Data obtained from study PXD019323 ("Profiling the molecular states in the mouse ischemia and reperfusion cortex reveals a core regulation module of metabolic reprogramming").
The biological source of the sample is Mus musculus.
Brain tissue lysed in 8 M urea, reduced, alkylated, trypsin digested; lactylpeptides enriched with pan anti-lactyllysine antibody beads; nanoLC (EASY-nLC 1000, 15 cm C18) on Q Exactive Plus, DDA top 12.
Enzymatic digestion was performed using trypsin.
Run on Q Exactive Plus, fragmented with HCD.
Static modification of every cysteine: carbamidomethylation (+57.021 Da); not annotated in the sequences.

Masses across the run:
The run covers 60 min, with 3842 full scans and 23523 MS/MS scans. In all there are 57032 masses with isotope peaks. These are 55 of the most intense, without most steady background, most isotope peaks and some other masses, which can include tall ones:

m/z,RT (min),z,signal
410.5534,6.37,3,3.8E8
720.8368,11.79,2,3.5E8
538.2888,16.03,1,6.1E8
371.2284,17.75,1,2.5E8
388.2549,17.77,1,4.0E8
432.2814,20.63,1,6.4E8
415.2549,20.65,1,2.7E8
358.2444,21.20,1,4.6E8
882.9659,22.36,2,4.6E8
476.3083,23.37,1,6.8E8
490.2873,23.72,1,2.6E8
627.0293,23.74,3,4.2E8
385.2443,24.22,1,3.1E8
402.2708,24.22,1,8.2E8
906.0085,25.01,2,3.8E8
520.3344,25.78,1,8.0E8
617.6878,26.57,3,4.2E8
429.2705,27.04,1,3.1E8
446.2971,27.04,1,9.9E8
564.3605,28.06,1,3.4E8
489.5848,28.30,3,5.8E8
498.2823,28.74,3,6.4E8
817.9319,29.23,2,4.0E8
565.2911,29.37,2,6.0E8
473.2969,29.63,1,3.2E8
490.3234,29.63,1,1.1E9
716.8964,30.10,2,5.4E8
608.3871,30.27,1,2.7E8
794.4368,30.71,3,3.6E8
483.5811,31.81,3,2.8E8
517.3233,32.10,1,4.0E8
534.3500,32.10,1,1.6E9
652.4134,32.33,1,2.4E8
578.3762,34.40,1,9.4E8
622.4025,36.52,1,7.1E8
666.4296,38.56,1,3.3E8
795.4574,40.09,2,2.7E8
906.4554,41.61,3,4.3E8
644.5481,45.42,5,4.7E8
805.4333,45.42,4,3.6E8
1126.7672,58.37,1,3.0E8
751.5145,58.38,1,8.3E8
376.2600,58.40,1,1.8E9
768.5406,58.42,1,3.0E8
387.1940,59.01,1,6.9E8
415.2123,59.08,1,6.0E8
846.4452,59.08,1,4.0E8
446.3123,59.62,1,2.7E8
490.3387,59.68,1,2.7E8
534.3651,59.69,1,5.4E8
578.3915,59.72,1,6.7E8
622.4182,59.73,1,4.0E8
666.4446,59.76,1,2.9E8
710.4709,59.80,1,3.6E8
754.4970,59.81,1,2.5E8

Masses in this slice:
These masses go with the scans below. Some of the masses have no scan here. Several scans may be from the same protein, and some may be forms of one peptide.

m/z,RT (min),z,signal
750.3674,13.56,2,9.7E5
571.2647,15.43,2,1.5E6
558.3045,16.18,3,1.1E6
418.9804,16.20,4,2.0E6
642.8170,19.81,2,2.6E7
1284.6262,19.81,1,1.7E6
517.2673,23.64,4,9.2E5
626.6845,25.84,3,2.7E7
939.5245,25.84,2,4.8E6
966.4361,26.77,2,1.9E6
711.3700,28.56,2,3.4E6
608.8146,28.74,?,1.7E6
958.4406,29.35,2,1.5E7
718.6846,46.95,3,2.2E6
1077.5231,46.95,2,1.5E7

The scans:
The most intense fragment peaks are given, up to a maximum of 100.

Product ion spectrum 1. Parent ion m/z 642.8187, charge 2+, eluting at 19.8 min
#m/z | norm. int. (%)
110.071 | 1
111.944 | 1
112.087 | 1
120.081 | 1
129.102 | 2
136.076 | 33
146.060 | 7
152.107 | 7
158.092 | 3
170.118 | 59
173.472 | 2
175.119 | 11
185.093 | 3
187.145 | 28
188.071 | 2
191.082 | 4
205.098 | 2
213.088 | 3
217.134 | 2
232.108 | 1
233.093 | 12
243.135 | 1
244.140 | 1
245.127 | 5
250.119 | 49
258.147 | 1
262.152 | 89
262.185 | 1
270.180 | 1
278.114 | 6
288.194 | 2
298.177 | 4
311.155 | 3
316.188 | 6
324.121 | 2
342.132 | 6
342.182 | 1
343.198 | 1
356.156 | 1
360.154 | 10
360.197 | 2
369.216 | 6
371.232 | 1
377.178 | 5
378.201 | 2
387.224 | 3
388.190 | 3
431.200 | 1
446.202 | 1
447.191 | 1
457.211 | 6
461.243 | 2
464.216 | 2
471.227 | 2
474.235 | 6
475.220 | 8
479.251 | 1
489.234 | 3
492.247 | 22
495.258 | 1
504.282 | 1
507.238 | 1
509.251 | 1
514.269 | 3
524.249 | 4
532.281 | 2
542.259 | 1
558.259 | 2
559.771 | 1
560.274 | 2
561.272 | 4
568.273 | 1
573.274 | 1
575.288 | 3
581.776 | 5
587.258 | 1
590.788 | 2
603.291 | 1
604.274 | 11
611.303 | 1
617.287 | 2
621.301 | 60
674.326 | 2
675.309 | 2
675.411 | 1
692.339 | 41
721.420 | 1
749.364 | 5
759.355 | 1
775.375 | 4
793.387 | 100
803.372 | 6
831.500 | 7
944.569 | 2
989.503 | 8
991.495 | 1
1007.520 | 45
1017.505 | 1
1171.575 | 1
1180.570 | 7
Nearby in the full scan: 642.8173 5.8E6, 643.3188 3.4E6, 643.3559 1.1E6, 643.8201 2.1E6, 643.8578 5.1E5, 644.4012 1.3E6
Peptide: NYK[hydroxyisobutyryl]TAPFDSR - strong, 90%
Protein: Cytochrome c oxidase subunit 6B1 (Cox6b1, P56391)
Fragment matches: 112.087 R-NH3 immonium; 120.081 F immonium; 136.076 Y immonium; 158.092 y1-NH3+; 175.119 y1+; 244.140 y2-H2O+; 245.127 y2-NH3+; 250.119 a2+; 262.152 y2+; 278.114 b2+; 288.194 K[hydroxyisobutyryl]T-CO internal; 298.177 K[hydroxyisobutyryl]T-H2O internal; 311.155 y5++; 316.188 K[hydroxyisobutyryl]T internal; 360.154 y3-NH3+; 369.216 K[hydroxyisobutyryl]TA-H2O internal; 377.178 y3+; 378.201 YK[hydroxyisobutyryl] internal; 387.224 K[hydroxyisobutyryl]TA internal; 388.190 y7-H2O++; 447.191 PFDS internal; 461.243 YK[hydroxyisobutyryl]T-H2O internal; 474.235 b3-H2O+; 475.220 b3-NH3+; 479.251 YK[hydroxyisobutyryl]T internal; 492.247 b3+; 495.258 y8-H2O++; 524.249 y4+; 575.288 b4-H2O+; 603.291 y5-H2O+; 604.274 y5-NH3+; 621.301 y5+; 674.326 y6-H2O+; 675.309 y6-NH3+; 692.339 y6+; 775.375 y7-H2O+; 793.387 y7+; 989.503 y8-H2O+; 1007.520 y8+

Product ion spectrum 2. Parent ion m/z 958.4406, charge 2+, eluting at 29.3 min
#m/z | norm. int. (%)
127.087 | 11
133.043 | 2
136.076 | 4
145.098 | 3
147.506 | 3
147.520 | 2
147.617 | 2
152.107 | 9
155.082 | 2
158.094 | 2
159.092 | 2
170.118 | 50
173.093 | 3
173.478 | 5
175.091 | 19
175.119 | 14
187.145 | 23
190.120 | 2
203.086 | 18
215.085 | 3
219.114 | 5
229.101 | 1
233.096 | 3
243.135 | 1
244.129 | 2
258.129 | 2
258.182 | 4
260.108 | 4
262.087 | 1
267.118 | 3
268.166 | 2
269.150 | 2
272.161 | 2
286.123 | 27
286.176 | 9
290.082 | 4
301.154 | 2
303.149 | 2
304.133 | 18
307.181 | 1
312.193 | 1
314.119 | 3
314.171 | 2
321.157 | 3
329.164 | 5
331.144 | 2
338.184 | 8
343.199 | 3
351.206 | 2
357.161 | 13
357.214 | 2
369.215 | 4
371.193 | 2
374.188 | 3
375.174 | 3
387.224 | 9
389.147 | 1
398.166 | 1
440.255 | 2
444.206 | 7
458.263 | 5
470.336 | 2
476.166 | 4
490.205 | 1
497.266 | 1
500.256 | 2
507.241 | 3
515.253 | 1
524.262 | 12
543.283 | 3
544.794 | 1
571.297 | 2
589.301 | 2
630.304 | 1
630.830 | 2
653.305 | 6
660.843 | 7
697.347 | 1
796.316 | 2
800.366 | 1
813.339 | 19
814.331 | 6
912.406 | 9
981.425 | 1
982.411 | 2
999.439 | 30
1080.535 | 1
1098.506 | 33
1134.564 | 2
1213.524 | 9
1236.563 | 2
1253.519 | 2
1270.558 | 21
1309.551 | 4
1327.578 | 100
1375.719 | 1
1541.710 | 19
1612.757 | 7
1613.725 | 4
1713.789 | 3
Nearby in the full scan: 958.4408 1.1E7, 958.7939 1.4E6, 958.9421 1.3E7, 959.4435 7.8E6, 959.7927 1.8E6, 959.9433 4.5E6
Peptide: AMTAK[hydroxyisobutyryl]GGDVSVCEWYR - strong, 90%
Protein: Cytochrome c oxidase subunit 6B1 (Cox6b1, P56391)
Fragment matches: 133.043 C(cam) immonium; 136.076 Y immonium; 145.098 TA-CO internal; 155.082 TA-H2O internal; 158.094 y1-NH3+; 159.092 W immonium; 173.093 TA internal; 175.091 a2+; 175.119 y1+; 203.086 b2+; 215.085 MT-H2O internal; 233.096 MT internal; 258.182 AK[hydroxyisobutyryl]-CO internal; 260.108 VC internal; 262.087 CE-CO internal; 272.161 K[hydroxyisobutyryl]G internal; 286.123 b3-H2O+; 286.176 AK[hydroxyisobutyryl] internal; 290.082 CE internal; 304.133 b3+; 321.157 y2-NH3+; 338.184 y2+; 343.199 AK[hydroxyisobutyryl]G internal; 357.161 b4-H2O+; 369.215 TAK[hydroxyisobutyryl]-H2O internal; 375.174 b4+; 387.224 TAK[hydroxyisobutyryl] internal; 389.147 VCE internal; 507.241 y3-NH3+; 524.262 y3+; 571.297 b5-H2O+; 589.301 b5+; 653.305 y4+; 796.316 y5-NH3+; 800.366 b8-H2O+; 813.339 y5+; 912.406 y6+; 981.425 y7-H2O+; 982.411 y7-NH3+; 999.439 y7+; 1098.506 y8+; 1213.524 y9+; 1253.519 y10-NH3+; 1270.558 y10+; 1327.578 y11+; 1541.710 y12+; 1612.757 y13+; 1713.789 y14+

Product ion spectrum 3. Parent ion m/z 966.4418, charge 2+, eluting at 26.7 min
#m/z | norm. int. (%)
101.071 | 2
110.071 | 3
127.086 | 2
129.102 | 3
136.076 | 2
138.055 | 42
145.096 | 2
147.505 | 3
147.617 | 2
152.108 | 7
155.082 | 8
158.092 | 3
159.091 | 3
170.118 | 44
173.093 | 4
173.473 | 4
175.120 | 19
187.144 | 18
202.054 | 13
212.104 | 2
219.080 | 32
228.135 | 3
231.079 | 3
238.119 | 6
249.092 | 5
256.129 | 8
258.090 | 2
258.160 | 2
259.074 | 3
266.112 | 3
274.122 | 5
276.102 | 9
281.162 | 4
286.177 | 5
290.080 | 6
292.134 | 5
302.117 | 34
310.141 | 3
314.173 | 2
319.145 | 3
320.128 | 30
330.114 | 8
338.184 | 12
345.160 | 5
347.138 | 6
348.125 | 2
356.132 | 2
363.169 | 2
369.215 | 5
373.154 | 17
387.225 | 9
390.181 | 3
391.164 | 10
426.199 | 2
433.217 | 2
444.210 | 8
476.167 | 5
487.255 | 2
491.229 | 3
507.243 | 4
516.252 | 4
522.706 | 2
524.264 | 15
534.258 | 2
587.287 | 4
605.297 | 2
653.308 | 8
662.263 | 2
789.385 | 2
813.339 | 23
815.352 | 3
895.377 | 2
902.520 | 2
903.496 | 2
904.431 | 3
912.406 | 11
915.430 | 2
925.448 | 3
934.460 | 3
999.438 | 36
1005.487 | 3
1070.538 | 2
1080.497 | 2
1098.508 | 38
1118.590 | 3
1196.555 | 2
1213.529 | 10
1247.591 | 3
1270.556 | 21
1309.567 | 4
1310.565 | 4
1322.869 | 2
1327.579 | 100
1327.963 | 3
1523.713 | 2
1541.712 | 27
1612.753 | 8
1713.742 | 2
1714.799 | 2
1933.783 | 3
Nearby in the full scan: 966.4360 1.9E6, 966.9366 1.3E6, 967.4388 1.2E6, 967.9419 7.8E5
Compared with scan 2, the neutral mass is about 16.00 Da heavier. Recurring here: scan 2's y6+, y7+, y8+, y9+, y10+, y11+, y12+ and y13+. Moved by the same mass: scan 2's b3+ to 320.128, b5+ to 605.297.
Peptide: AM[Oxidation]TAK[hydroxyisobutyryl]GGDVSVCEWYR - strong, 90%
Protein: Cytochrome c oxidase subunit 6B1 (Cox6b1, P56391)
Fragment matches: 136.076 Y immonium; 145.096 TA-CO internal; 155.082 b2-CH4SO+; 158.092 y1-NH3+; 159.091 W immonium; 173.093 TA internal; 175.120 y1+; 219.080 b2+; 231.079 M[Oxidation]T-H2O internal; 249.092 M[Oxidation]T internal; 256.129 b3-CH4SO+; 286.177 AK[hydroxyisobutyryl] internal; 290.080 CE internal; 292.134 a3+; 302.117 b3-H2O+; 320.128 b3+; 338.184 y2+; 347.138 SVC internal; 363.169 a4+; 369.215 TAK[hydroxyisobutyryl]-H2O internal; 373.154 b4-H2O+; 387.225 TAK[hydroxyisobutyryl] internal; 391.164 b4+; 444.210 K[hydroxyisobutyryl]GGD internal; 524.264 y3+; 534.258 M[Oxidation]TAK[hydroxyisobutyryl] internal; 587.287 b5-H2O+; 605.297 b5+; 653.308 y4+; 813.339 y5+; 895.377 y6-NH3+; 912.406 y6+; 915.430 b9-H2O+; 999.438 y7+; 1080.497 y8-H2O+; 1098.508 y8+; 1213.529 y9+; 1270.556 y10+; 1309.567 y11-H2O+; 1310.565 y11-H2O+ M+1; 1327.579 y11+; 1523.713 y12-H2O+; 1541.712 y12+; 1612.753 y13+

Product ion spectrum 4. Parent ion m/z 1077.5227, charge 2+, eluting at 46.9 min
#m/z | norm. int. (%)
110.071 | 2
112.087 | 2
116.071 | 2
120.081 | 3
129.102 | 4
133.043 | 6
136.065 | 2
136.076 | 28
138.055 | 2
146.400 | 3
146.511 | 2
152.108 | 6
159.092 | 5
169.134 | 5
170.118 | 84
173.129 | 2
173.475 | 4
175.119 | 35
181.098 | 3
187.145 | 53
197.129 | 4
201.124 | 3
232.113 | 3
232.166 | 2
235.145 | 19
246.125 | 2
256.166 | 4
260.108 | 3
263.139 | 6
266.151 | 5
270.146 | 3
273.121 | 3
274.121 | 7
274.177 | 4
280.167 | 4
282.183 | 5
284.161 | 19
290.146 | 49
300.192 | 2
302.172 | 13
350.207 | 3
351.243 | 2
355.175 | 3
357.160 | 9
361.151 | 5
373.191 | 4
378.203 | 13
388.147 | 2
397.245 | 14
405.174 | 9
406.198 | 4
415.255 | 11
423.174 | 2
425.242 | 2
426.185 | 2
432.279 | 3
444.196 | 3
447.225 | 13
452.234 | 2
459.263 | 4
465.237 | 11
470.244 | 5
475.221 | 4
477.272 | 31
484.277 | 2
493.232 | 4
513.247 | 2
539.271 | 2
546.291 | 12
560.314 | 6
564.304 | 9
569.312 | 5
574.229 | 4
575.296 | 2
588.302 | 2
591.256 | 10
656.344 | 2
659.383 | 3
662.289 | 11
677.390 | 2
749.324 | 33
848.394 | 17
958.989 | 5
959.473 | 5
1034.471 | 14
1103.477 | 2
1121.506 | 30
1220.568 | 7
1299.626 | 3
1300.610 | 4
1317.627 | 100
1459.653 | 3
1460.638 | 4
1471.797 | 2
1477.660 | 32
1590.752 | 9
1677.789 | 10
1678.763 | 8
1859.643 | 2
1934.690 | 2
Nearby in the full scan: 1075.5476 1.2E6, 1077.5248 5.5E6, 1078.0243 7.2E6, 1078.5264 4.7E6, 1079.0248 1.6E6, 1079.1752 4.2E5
Peptide: VYK[hydroxyisobutyryl]SLCPVSWVSAWDDR - strong, 90%
Protein: Cytochrome c oxidase subunit 6B1 (Cox6b1, P56391)
Fragment matches: 112.087 R-NH3 immonium; 133.043 C(cam) immonium; 136.076 Y immonium; 159.092 W immonium; 169.134 PV-CO internal; 173.129 SL-CO internal; 175.119 y1+; 197.129 PV internal; 201.124 SL internal; 235.145 a2+; 263.139 b2+; 266.151 PVS-H2O internal; 273.121 y2-NH3+; 274.121 LC internal; 274.177 K[hydroxyisobutyryl]S-CO internal; 284.161 PVS internal; 290.146 y2+; 302.172 K[hydroxyisobutyryl]S internal; 350.207 YK[hydroxyisobutyryl]-CO internal; 355.175 VSW-H2O internal; 357.160 CPV internal; 373.191 VSW internal; 378.203 YK[hydroxyisobutyryl] internal; 388.147 y3-NH3+; 397.245 K[hydroxyisobutyryl]SL-H2O internal; 405.174 y3+; 415.255 K[hydroxyisobutyryl]SL internal; 447.225 YK[hydroxyisobutyryl]S-H2O internal; 459.263 b3-H2O+; 465.237 YK[hydroxyisobutyryl]S internal; 470.244 LCPV internal; 477.272 b3+; 546.291 b4-H2O+; 564.304 b4+; 569.312 PVSWV internal; 574.229 y4-NH3+; 591.256 y4+; 656.344 PVSWVS internal; 659.383 b5-H2O+; 662.289 y5+; 677.390 b5+; 749.324 y6+; 848.394 y7+; 1034.471 y8+; 1121.506 y9+; 1220.568 y10+; 1299.626 y11-H2O+; 1300.610 y11-NH3+; 1317.627 y11+; 1459.653 y12-H2O+; 1460.638 y12-NH3+; 1477.660 y12+; 1590.752 y13+; 1677.789 y14+

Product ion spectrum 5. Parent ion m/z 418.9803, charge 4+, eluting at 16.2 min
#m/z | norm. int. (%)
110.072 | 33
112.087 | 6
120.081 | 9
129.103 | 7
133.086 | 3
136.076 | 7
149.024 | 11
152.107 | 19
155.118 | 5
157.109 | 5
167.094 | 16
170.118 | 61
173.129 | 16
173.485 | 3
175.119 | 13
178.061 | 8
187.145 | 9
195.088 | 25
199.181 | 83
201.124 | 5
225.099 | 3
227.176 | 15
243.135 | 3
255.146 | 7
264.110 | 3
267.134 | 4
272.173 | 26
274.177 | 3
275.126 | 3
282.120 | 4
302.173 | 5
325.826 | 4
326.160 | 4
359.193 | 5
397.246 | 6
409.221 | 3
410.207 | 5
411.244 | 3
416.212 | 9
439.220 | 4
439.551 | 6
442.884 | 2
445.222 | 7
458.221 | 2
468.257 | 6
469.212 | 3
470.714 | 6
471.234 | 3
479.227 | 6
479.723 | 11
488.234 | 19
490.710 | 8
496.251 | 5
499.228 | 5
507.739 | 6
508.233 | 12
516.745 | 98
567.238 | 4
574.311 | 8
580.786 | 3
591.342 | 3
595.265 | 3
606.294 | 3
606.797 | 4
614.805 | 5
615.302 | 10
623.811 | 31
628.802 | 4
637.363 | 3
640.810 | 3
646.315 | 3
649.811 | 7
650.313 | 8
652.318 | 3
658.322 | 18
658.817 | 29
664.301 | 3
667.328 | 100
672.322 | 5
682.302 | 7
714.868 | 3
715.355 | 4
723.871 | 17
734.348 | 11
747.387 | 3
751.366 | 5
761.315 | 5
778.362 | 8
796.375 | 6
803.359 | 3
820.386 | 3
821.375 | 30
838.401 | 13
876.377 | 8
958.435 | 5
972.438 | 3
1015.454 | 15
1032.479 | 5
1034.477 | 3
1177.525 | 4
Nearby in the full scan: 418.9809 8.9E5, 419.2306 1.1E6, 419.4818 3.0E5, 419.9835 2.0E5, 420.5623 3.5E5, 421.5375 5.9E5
Peptide: LLLSK[hydroxyisobutyryl]GHSCYRPR - strong, 90%
Protein: Small ribosomal subunit protein eS6 (Rps6, P62754)
Fragment matches: 110.072 H immonium; 112.087 R-NH3 immonium; 136.076 Y immonium; 157.109 y1-H2O+; 167.094 GH-CO internal; 173.129 LS-CO internal; 175.119 y1+; 195.088 GH internal; 199.181 a2+; 201.124 LS internal; 225.099 HS internal; 227.176 b2+; 255.146 y2-NH3+; 264.110 GHS-H2O internal; 272.173 y2+; 274.177 SK[hydroxyisobutyryl]-CO internal; 282.120 GHS internal; 302.173 SK[hydroxyisobutyryl] internal; 325.826 y7+++; 326.160 y7+++ M+1; 359.193 SK[hydroxyisobutyryl]G internal; 409.221 K[hydroxyisobutyryl]GH internal; 411.244 y3-NH3+; 416.212 y9+++; 445.222 y10+++; 479.227 y7-H2O++; 479.723 y7-NH3++; 488.234 y7++; 496.251 SK[hydroxyisobutyryl]GH internal; 507.739 y8-H2O++; 508.233 y8-NH3++; 516.745 y8++; 567.238 SCYR internal; 574.311 y4-NH3+; 591.342 y4+; 614.805 b10-NH3++; 615.302 y9-NH3++; 623.811 y9++; 658.322 y10-H2O++; 658.817 y10-NH3++; 667.328 y10++; 714.868 y11-H2O++; 715.355 y11-NH3++; 723.871 y11++; 734.348 y5-NH3+; 751.366 y5+; 820.386 y6-H2O+; 821.375 y6-NH3+; 838.401 y6+; 958.435 y7-NH3+; 1015.454 y8-NH3+; 1032.479 y8+

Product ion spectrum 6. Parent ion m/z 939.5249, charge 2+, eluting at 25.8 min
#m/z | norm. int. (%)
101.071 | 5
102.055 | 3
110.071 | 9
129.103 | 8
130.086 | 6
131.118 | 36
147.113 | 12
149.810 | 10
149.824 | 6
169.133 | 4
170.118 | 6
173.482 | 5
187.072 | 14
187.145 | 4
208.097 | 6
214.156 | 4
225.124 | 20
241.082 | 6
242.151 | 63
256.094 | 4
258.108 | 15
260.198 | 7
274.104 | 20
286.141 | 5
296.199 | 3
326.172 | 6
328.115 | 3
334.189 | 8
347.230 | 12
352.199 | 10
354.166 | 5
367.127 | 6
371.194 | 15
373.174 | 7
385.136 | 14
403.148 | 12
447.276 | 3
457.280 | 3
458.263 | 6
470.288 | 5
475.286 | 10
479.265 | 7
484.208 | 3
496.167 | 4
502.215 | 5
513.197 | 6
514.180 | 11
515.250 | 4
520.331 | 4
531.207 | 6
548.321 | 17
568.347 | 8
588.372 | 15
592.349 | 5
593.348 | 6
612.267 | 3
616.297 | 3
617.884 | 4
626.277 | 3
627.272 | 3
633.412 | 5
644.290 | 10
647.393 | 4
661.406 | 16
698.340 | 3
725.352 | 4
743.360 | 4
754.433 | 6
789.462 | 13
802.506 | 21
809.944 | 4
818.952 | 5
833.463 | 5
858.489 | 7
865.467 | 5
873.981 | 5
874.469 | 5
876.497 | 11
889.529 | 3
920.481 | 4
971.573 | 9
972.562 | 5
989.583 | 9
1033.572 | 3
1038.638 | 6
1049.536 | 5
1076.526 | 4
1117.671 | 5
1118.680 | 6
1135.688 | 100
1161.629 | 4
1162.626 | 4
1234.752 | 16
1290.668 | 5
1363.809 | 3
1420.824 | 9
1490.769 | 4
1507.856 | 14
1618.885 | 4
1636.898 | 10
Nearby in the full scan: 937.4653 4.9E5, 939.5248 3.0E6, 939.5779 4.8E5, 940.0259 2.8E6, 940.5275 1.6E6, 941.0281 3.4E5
Peptide: LQESGEVPVHK[hydroxyisobutyryl]LQSLK - strong, 90%
Protein: Protein lin-7 homolog A (Lin7a, Q8JZS0)
Fragment matches: 101.071 Q immonium; 102.055 E immonium; 110.071 H immonium; 129.103 y1-H2O+; 130.086 y1-NH3+; 147.113 y1+; 187.072 GE internal; 214.156 a2+; 225.124 b2-NH3+; 242.151 b2+; 256.094 ESG-H2O internal; 258.108 QE internal; 260.198 y2+; 274.104 ESG internal; 286.141 GEV internal; 296.199 VPV internal; 326.172 EVP internal; 334.189 PVH internal; 347.230 y3+; 352.199 HK[hydroxyisobutyryl] internal; 354.166 b3-NH3+; 371.194 b3+; 373.174 SGEV internal; 403.148 ESGE internal; 457.280 y4-H2O+; 458.263 y4-NH3+; 475.286 y4+; 515.250 b5+; 548.321 PVHK[hydroxyisobutyryl] internal; 568.347 y9++; 588.372 y5+; 616.297 a6+; 617.884 y10++; 626.277 b6-H2O+; 627.272 b6-NH3+; 644.290 b6+; 661.406 PVHK[hydroxyisobutyryl]L internal; 725.352 b7-H2O+; 743.360 b7+; 754.433 y13++; 789.462 PVHK[hydroxyisobutyryl]LQ internal; 802.506 y6+; 809.944 y14-H2O++; 818.952 y14++; 873.981 y15-H2O++; 874.469 y15-NH3++; 1038.638 y8+; 1117.671 y9-H2O+; 1118.680 y9-H2O+ M+1; 1135.688 y9+; 1234.752 y10+; 1290.668 b11+; 1363.809 y11+; 1420.824 y12+; 1507.856 y13+; 1618.885 y14-H2O+; 1636.898 y14+

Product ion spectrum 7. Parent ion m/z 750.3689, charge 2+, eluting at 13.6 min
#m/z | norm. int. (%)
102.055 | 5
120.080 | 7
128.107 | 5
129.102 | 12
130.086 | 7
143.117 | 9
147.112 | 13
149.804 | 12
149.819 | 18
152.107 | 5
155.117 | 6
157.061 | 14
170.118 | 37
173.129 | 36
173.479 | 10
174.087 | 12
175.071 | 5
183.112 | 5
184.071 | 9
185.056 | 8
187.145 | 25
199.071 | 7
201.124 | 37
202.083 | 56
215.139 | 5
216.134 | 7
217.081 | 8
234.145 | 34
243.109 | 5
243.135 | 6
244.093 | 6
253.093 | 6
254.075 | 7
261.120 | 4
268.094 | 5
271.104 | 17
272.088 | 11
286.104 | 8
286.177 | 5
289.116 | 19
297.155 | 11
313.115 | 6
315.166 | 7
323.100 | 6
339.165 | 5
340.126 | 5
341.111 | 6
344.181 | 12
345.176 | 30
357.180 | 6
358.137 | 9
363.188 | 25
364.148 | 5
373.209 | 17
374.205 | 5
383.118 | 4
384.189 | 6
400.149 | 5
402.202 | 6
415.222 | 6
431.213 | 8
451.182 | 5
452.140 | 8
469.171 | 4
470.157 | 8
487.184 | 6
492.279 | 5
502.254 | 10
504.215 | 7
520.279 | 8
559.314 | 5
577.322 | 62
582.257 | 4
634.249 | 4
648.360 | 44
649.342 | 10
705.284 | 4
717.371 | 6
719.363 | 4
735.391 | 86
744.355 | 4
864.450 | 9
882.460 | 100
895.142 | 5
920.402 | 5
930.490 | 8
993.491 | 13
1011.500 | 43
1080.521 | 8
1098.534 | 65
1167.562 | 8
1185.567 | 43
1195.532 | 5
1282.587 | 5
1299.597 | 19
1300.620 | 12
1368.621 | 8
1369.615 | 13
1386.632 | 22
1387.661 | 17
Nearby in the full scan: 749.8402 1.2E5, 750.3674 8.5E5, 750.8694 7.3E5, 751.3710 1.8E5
Peptide: ISNSSEFSAK[hydroxyisobutyryl]ESK - strong, 90%
Protein: Pleckstrin and Sec7 domain containing 3 (Psd3, Q8C0E9)
Fragment matches: 102.055 E immonium; 120.080 F immonium; 129.102 y1-H2O+; 130.086 y1-NH3+; 147.112 y1+; 157.061 SS-H2O internal; 173.129 a2+; 174.087 SN-CO internal; 175.071 SS internal; 183.112 b2-H2O+; 184.071 SN-H2O internal; 199.071 SE-H2O internal; 201.124 b2+; 202.083 SN internal; 216.134 y2-H2O+; 217.081 SE internal; 234.145 y2+; 271.104 SNS-H2O internal; 286.177 AK[hydroxyisobutyryl] internal; 289.116 SNS internal; 297.155 b3-H2O+; 315.166 b3+; 344.181 K[hydroxyisobutyryl]E internal; 345.176 y3-H2O+; 363.188 y3+; 364.148 SEF internal; 373.209 SAK[hydroxyisobutyryl] internal; 374.205 a4+; 384.189 b4-H2O+; 402.202 b4+; 415.222 AK[hydroxyisobutyryl]E internal; 431.213 K[hydroxyisobutyryl]ES internal; 451.182 SSEF internal; 502.254 SAK[hydroxyisobutyryl]E internal; 520.279 FSAK[hydroxyisobutyryl] internal; 559.314 y4-H2O+; 577.322 y4+; 648.360 y5+; 735.391 y6+; 864.450 y7-H2O+; 882.460 y7+; 993.491 y8-H2O+; 1011.500 y8+; 1080.521 y9-H2O+; 1098.534 y9+; 1167.562 y10-H2O+; 1185.567 y10+; 1282.587 y11-NH3+; 1368.621 y12-H2O+; 1369.615 y12-NH3+; 1386.632 y12+

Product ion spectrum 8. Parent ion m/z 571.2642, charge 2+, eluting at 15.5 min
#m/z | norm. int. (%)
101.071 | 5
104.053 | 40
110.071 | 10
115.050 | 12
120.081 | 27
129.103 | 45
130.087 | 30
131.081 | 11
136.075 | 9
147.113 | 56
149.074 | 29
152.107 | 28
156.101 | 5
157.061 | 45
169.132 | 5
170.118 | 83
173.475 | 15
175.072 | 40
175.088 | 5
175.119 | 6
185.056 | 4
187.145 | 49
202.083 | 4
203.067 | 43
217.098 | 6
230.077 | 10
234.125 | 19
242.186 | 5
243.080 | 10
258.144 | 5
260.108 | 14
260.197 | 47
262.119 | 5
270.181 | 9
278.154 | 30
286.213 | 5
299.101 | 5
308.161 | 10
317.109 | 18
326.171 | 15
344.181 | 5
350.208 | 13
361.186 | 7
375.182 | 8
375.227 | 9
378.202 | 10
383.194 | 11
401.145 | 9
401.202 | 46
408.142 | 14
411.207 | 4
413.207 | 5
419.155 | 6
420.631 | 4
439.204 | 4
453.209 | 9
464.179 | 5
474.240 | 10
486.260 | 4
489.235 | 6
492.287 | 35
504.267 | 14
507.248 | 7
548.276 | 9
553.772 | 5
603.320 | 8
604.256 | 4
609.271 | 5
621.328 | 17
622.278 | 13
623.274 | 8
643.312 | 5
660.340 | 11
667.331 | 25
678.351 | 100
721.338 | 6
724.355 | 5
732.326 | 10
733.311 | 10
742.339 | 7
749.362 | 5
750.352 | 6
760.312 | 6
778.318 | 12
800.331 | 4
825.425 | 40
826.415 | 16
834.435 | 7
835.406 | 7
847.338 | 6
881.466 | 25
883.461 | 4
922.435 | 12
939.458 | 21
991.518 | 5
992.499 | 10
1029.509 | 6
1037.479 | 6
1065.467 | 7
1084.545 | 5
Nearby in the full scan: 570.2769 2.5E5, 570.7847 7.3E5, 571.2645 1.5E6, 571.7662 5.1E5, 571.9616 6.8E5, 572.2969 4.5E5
Peptide: SDNFGEK[hydroxyisobutyryl]MK - strong, 90%
Protein: Calretinin (Calb2, Q08331)
Fragment matches: 104.053 M immonium; 120.081 F immonium; 129.103 y1-H2O+; 130.087 y1-NH3+; 147.113 y1+; 175.072 a2+; 185.056 b2-H2O+; 203.067 b2+; 278.154 y2+; 299.101 b3-H2O+; 317.109 b3+; 383.194 GEK[hydroxyisobutyryl]-H2O internal; 401.202 GEK[hydroxyisobutyryl] internal; 464.179 b4+; 492.287 y3+; 548.276 FGEK[hydroxyisobutyryl] internal; 603.320 y4-H2O+; 621.328 y4+; 660.340 y5-H2O+; 678.351 y5+; 825.425 y6+; 922.435 y7-NH3+; 939.458 y7+

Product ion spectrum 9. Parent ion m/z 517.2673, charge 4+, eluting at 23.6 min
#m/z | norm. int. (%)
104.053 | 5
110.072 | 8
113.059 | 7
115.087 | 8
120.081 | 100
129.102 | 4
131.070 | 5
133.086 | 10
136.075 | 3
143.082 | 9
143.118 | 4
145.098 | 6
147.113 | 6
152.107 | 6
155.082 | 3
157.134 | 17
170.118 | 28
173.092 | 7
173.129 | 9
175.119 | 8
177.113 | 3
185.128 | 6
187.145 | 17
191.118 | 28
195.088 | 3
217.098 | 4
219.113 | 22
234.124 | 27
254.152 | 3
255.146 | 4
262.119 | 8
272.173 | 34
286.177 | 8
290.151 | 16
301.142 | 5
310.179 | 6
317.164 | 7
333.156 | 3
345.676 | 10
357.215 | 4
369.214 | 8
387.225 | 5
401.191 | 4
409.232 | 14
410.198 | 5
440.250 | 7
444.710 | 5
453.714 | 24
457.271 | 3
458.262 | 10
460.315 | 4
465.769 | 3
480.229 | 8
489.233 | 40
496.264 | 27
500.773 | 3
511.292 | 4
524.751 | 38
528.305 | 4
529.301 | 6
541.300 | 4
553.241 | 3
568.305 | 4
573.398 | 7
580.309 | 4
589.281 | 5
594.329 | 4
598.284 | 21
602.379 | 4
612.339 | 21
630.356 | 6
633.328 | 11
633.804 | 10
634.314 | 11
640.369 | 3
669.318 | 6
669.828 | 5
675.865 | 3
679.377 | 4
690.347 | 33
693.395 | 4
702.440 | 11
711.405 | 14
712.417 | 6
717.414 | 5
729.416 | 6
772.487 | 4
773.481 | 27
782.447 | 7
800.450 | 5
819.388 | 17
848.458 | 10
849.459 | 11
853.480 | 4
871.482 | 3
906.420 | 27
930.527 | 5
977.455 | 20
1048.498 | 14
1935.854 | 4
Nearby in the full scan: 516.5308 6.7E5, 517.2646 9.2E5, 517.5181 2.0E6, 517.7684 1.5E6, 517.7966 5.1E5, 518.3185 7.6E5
Peptide: ATAK[hydroxyisobutyryl]ATVAAFAASEGHSHPR - strong, 85%
Protein: Protein lin-7 homolog A (Lin7a, Q8JZS0) (or a close relative)
Fragment matches: 110.072 H immonium; 115.087 AA-CO internal; 120.081 F immonium; 143.082 AA internal; 145.098 a2+; 155.082 b2-H2O+; 173.092 b2+; 175.119 y1+; 191.118 AF-CO internal; 195.088 GH internal; 219.113 AF internal; 255.146 y2-NH3+; 272.173 y2+; 286.177 AK[hydroxyisobutyryl] internal; 290.151 AAF internal; 317.164 y5++; 345.676 y6++; 357.215 AK[hydroxyisobutyryl]A internal; 369.214 TAK[hydroxyisobutyryl]-H2O internal; 387.225 TAK[hydroxyisobutyryl] internal; 401.191 y7-H2O++; 409.232 y3+; 410.198 y7++; 440.250 b4-H2O+; 444.710 y8-H2O++; 453.714 y8++; 458.262 b4+; 480.229 y9-H2O++; 489.233 y9++; 496.264 y4+; 500.773 b10-H2O++; 511.292 b5-H2O+; 524.751 y10++; 529.301 b5+; 589.281 y11-H2O++; 598.284 y11++; 612.339 b6-H2O+; 633.328 y5+; 633.804 y12++; 669.318 y13++; 690.347 y6+; 711.405 b7-H2O+; 729.416 b7+; 782.447 b8-H2O+; 800.450 b8+; 819.388 y7+; 853.480 b9-H2O+; 906.420 y8+; 977.455 y9+; 1048.498 y10+

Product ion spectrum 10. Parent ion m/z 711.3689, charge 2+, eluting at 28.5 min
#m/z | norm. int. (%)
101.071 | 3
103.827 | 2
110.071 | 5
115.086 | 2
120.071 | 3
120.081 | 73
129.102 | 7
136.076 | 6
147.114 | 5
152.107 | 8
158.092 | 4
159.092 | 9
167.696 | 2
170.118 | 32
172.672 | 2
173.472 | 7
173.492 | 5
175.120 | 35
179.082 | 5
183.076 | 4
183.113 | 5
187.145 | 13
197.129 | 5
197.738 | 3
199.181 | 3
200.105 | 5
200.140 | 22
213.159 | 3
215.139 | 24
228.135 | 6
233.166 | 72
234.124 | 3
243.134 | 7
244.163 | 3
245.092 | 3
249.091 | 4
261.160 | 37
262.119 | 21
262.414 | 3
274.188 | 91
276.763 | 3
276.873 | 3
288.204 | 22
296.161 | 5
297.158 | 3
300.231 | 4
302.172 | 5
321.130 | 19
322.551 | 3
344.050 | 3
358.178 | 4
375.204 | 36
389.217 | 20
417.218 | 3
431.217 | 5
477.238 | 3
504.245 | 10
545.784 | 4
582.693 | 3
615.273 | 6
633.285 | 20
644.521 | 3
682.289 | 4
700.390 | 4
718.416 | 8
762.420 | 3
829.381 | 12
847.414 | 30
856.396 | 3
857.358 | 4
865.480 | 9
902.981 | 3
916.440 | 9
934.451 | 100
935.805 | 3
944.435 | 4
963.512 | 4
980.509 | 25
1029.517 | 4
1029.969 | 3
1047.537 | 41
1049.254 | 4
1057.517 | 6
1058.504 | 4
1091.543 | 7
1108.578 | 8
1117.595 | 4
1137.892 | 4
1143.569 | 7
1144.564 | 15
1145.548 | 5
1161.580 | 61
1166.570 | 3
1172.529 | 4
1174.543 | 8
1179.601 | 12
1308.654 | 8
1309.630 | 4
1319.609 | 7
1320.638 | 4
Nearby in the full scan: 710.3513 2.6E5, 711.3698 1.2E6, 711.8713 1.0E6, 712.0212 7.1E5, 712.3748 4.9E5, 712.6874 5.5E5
Peptide: LFNLSK[hydroxyisobutyryl]EDDVR - strong, 90%
Protein: Small ribosomal subunit protein eS6 (Rps6, P62754)
Fragment matches: 120.081 F immonium; 158.092 y1-NH3+; 175.120 y1+; 200.140 NL-CO internal; 228.135 NL internal; 233.166 a2+; 234.124 FN-CO internal; 261.160 b2+; 262.119 FN internal; 274.188 y2+; 302.172 SK[hydroxyisobutyryl] internal; 358.178 b3-NH3+; 375.204 b3+; 389.217 y3+; 431.217 SK[hydroxyisobutyryl]E internal; 504.245 y4+; 615.273 y5-H2O+; 633.285 y5+; 847.414 y6+; 916.440 y7-H2O+; 934.451 y7+; 1029.517 y8-H2O+; 1047.537 y8+; 1143.569 y9-H2O+; 1144.564 y9-NH3+; 1161.580 y9+; 1308.654 y10+

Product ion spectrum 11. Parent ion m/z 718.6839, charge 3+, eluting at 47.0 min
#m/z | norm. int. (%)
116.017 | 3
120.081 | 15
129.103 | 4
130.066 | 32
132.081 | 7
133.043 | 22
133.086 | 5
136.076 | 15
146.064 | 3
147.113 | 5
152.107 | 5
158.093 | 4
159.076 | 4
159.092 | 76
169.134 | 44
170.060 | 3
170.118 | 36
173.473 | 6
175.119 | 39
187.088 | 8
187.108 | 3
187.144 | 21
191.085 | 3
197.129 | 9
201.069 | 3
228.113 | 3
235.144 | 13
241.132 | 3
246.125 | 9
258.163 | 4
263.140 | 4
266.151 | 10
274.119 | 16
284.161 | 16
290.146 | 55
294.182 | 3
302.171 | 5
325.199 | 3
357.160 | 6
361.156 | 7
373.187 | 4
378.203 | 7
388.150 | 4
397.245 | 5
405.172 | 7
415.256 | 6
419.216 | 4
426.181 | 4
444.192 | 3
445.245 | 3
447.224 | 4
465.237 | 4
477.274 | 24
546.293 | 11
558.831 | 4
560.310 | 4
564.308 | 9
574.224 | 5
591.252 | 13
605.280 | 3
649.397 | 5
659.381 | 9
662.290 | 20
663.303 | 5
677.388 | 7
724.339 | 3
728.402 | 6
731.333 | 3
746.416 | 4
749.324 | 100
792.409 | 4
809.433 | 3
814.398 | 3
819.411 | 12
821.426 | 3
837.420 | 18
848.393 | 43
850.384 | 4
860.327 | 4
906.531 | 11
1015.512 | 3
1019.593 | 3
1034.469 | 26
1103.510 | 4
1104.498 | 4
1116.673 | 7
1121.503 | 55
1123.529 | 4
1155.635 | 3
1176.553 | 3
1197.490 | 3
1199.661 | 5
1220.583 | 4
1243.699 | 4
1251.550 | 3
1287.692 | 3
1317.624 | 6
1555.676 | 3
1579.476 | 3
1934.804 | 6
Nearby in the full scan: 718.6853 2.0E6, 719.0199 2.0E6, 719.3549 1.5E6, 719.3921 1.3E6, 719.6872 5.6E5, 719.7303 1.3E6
The same neutral mass as scan 4, in a different charge state and at about the same time. Recurring here: that scan's y4+, y5+, y6+, y7+, y8+, y9+, y10+ and y11+.
Peptide: VYK[hydroxyisobutyryl]SLCPVSWVSAWDDR - strong, 90%
Protein: Cytochrome c oxidase subunit 6B1 (Cox6b1, P56391)
Fragment matches: 133.043 C(cam) immonium; 136.076 Y immonium; 158.093 y1-NH3+; 159.076 SA internal; 159.092 W immonium; 169.134 PV-CO internal; 175.119 y1+; 187.108 VS internal; 197.129 PV internal; 235.144 a2+; 246.125 SW-CO internal; 263.140 b2+; 266.151 PVS-H2O internal; 274.119 SW internal; 284.161 PVS internal; 290.146 y2+; 302.171 K[hydroxyisobutyryl]S internal; 357.160 CPV internal; 361.156 SLC internal; 373.187 VSW internal; 378.203 YK[hydroxyisobutyryl] internal; 388.150 y3-NH3+; 397.245 K[hydroxyisobutyryl]SL-H2O internal; 405.172 y3+; 415.256 K[hydroxyisobutyryl]SL internal; 419.216 b6++; 444.192 CPVS internal; 447.224 YK[hydroxyisobutyryl]S-H2O internal; 465.237 YK[hydroxyisobutyryl]S internal; 477.274 b3+; 546.293 b4-H2O+; 564.308 b4+; 574.224 y4-NH3+; 591.252 y4+; 649.397 a5+; 659.381 b5-H2O+; 662.290 y5+; 677.388 b5+; 749.324 y6+; 819.411 b6-H2O+; 837.420 b6+; 848.393 y7+; 1034.469 y8+; 1121.503 y9+; 1220.583 y10+; 1317.624 y11+

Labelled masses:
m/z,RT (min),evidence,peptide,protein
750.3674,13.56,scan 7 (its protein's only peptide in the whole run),ISNSSEFSAK[hydroxyisobutyryl]ESK,Psd3 (rests on one peptide)
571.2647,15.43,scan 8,SDNFGEK[hydroxyisobutyryl]MK,Calb2
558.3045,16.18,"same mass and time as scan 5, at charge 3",LLLSK[hydroxyisobutyryl]GHSCYRPR,Rps6
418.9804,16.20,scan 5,LLLSK[hydroxyisobutyryl]GHSCYRPR,Rps6
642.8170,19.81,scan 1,NYK[hydroxyisobutyryl]TAPFDSR,Cox6b1
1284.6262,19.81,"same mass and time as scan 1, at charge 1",NYK[hydroxyisobutyryl]TAPFDSR,Cox6b1
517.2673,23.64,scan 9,ATAK[hydroxyisobutyryl]ATVAAFAASEGHSHPR,Lin7a (or a close relative)
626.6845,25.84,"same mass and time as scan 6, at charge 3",LQESGEVPVHK[hydroxyisobutyryl]LQSLK,Lin7a
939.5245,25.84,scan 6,LQESGEVPVHK[hydroxyisobutyryl]LQSLK,Lin7a
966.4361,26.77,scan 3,AM[Oxidation]TAK[hydroxyisobutyryl]GGDVSVCEWYR,Cox6b1
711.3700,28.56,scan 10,LFNLSK[hydroxyisobutyryl]EDDVR,Rps6
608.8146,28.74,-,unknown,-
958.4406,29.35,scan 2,AMTAK[hydroxyisobutyryl]GGDVSVCEWYR,Cox6b1
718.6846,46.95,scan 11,VYK[hydroxyisobutyryl]SLCPVSWVSAWDDR,Cox6b1
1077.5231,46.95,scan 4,VYK[hydroxyisobutyryl]SLCPVSWVSAWDDR,Cox6b1

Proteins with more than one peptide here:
- Scans 1, 2, 3, 4 and 11: 3 peptides of Cytochrome c oxidase subunit 6B1 (Cox6b1, P56391). These scans cover residues 11-20, 43-58 and 60-76 of its 86 residues.
- Scans 5 and 10: 2 peptides of Small ribosomal subunit protein eS6 (Rps6, P62754). These scans cover residues 75-87 and 144-154 of its 249 residues.
- Scans 6 and 9: 2 peptides of Protein lin-7 homolog A (Lin7a, Q8JZS0). These scans cover residues 39-54 and 88-107 of its 233 residues. 1 of the peptides could also come from a close relative.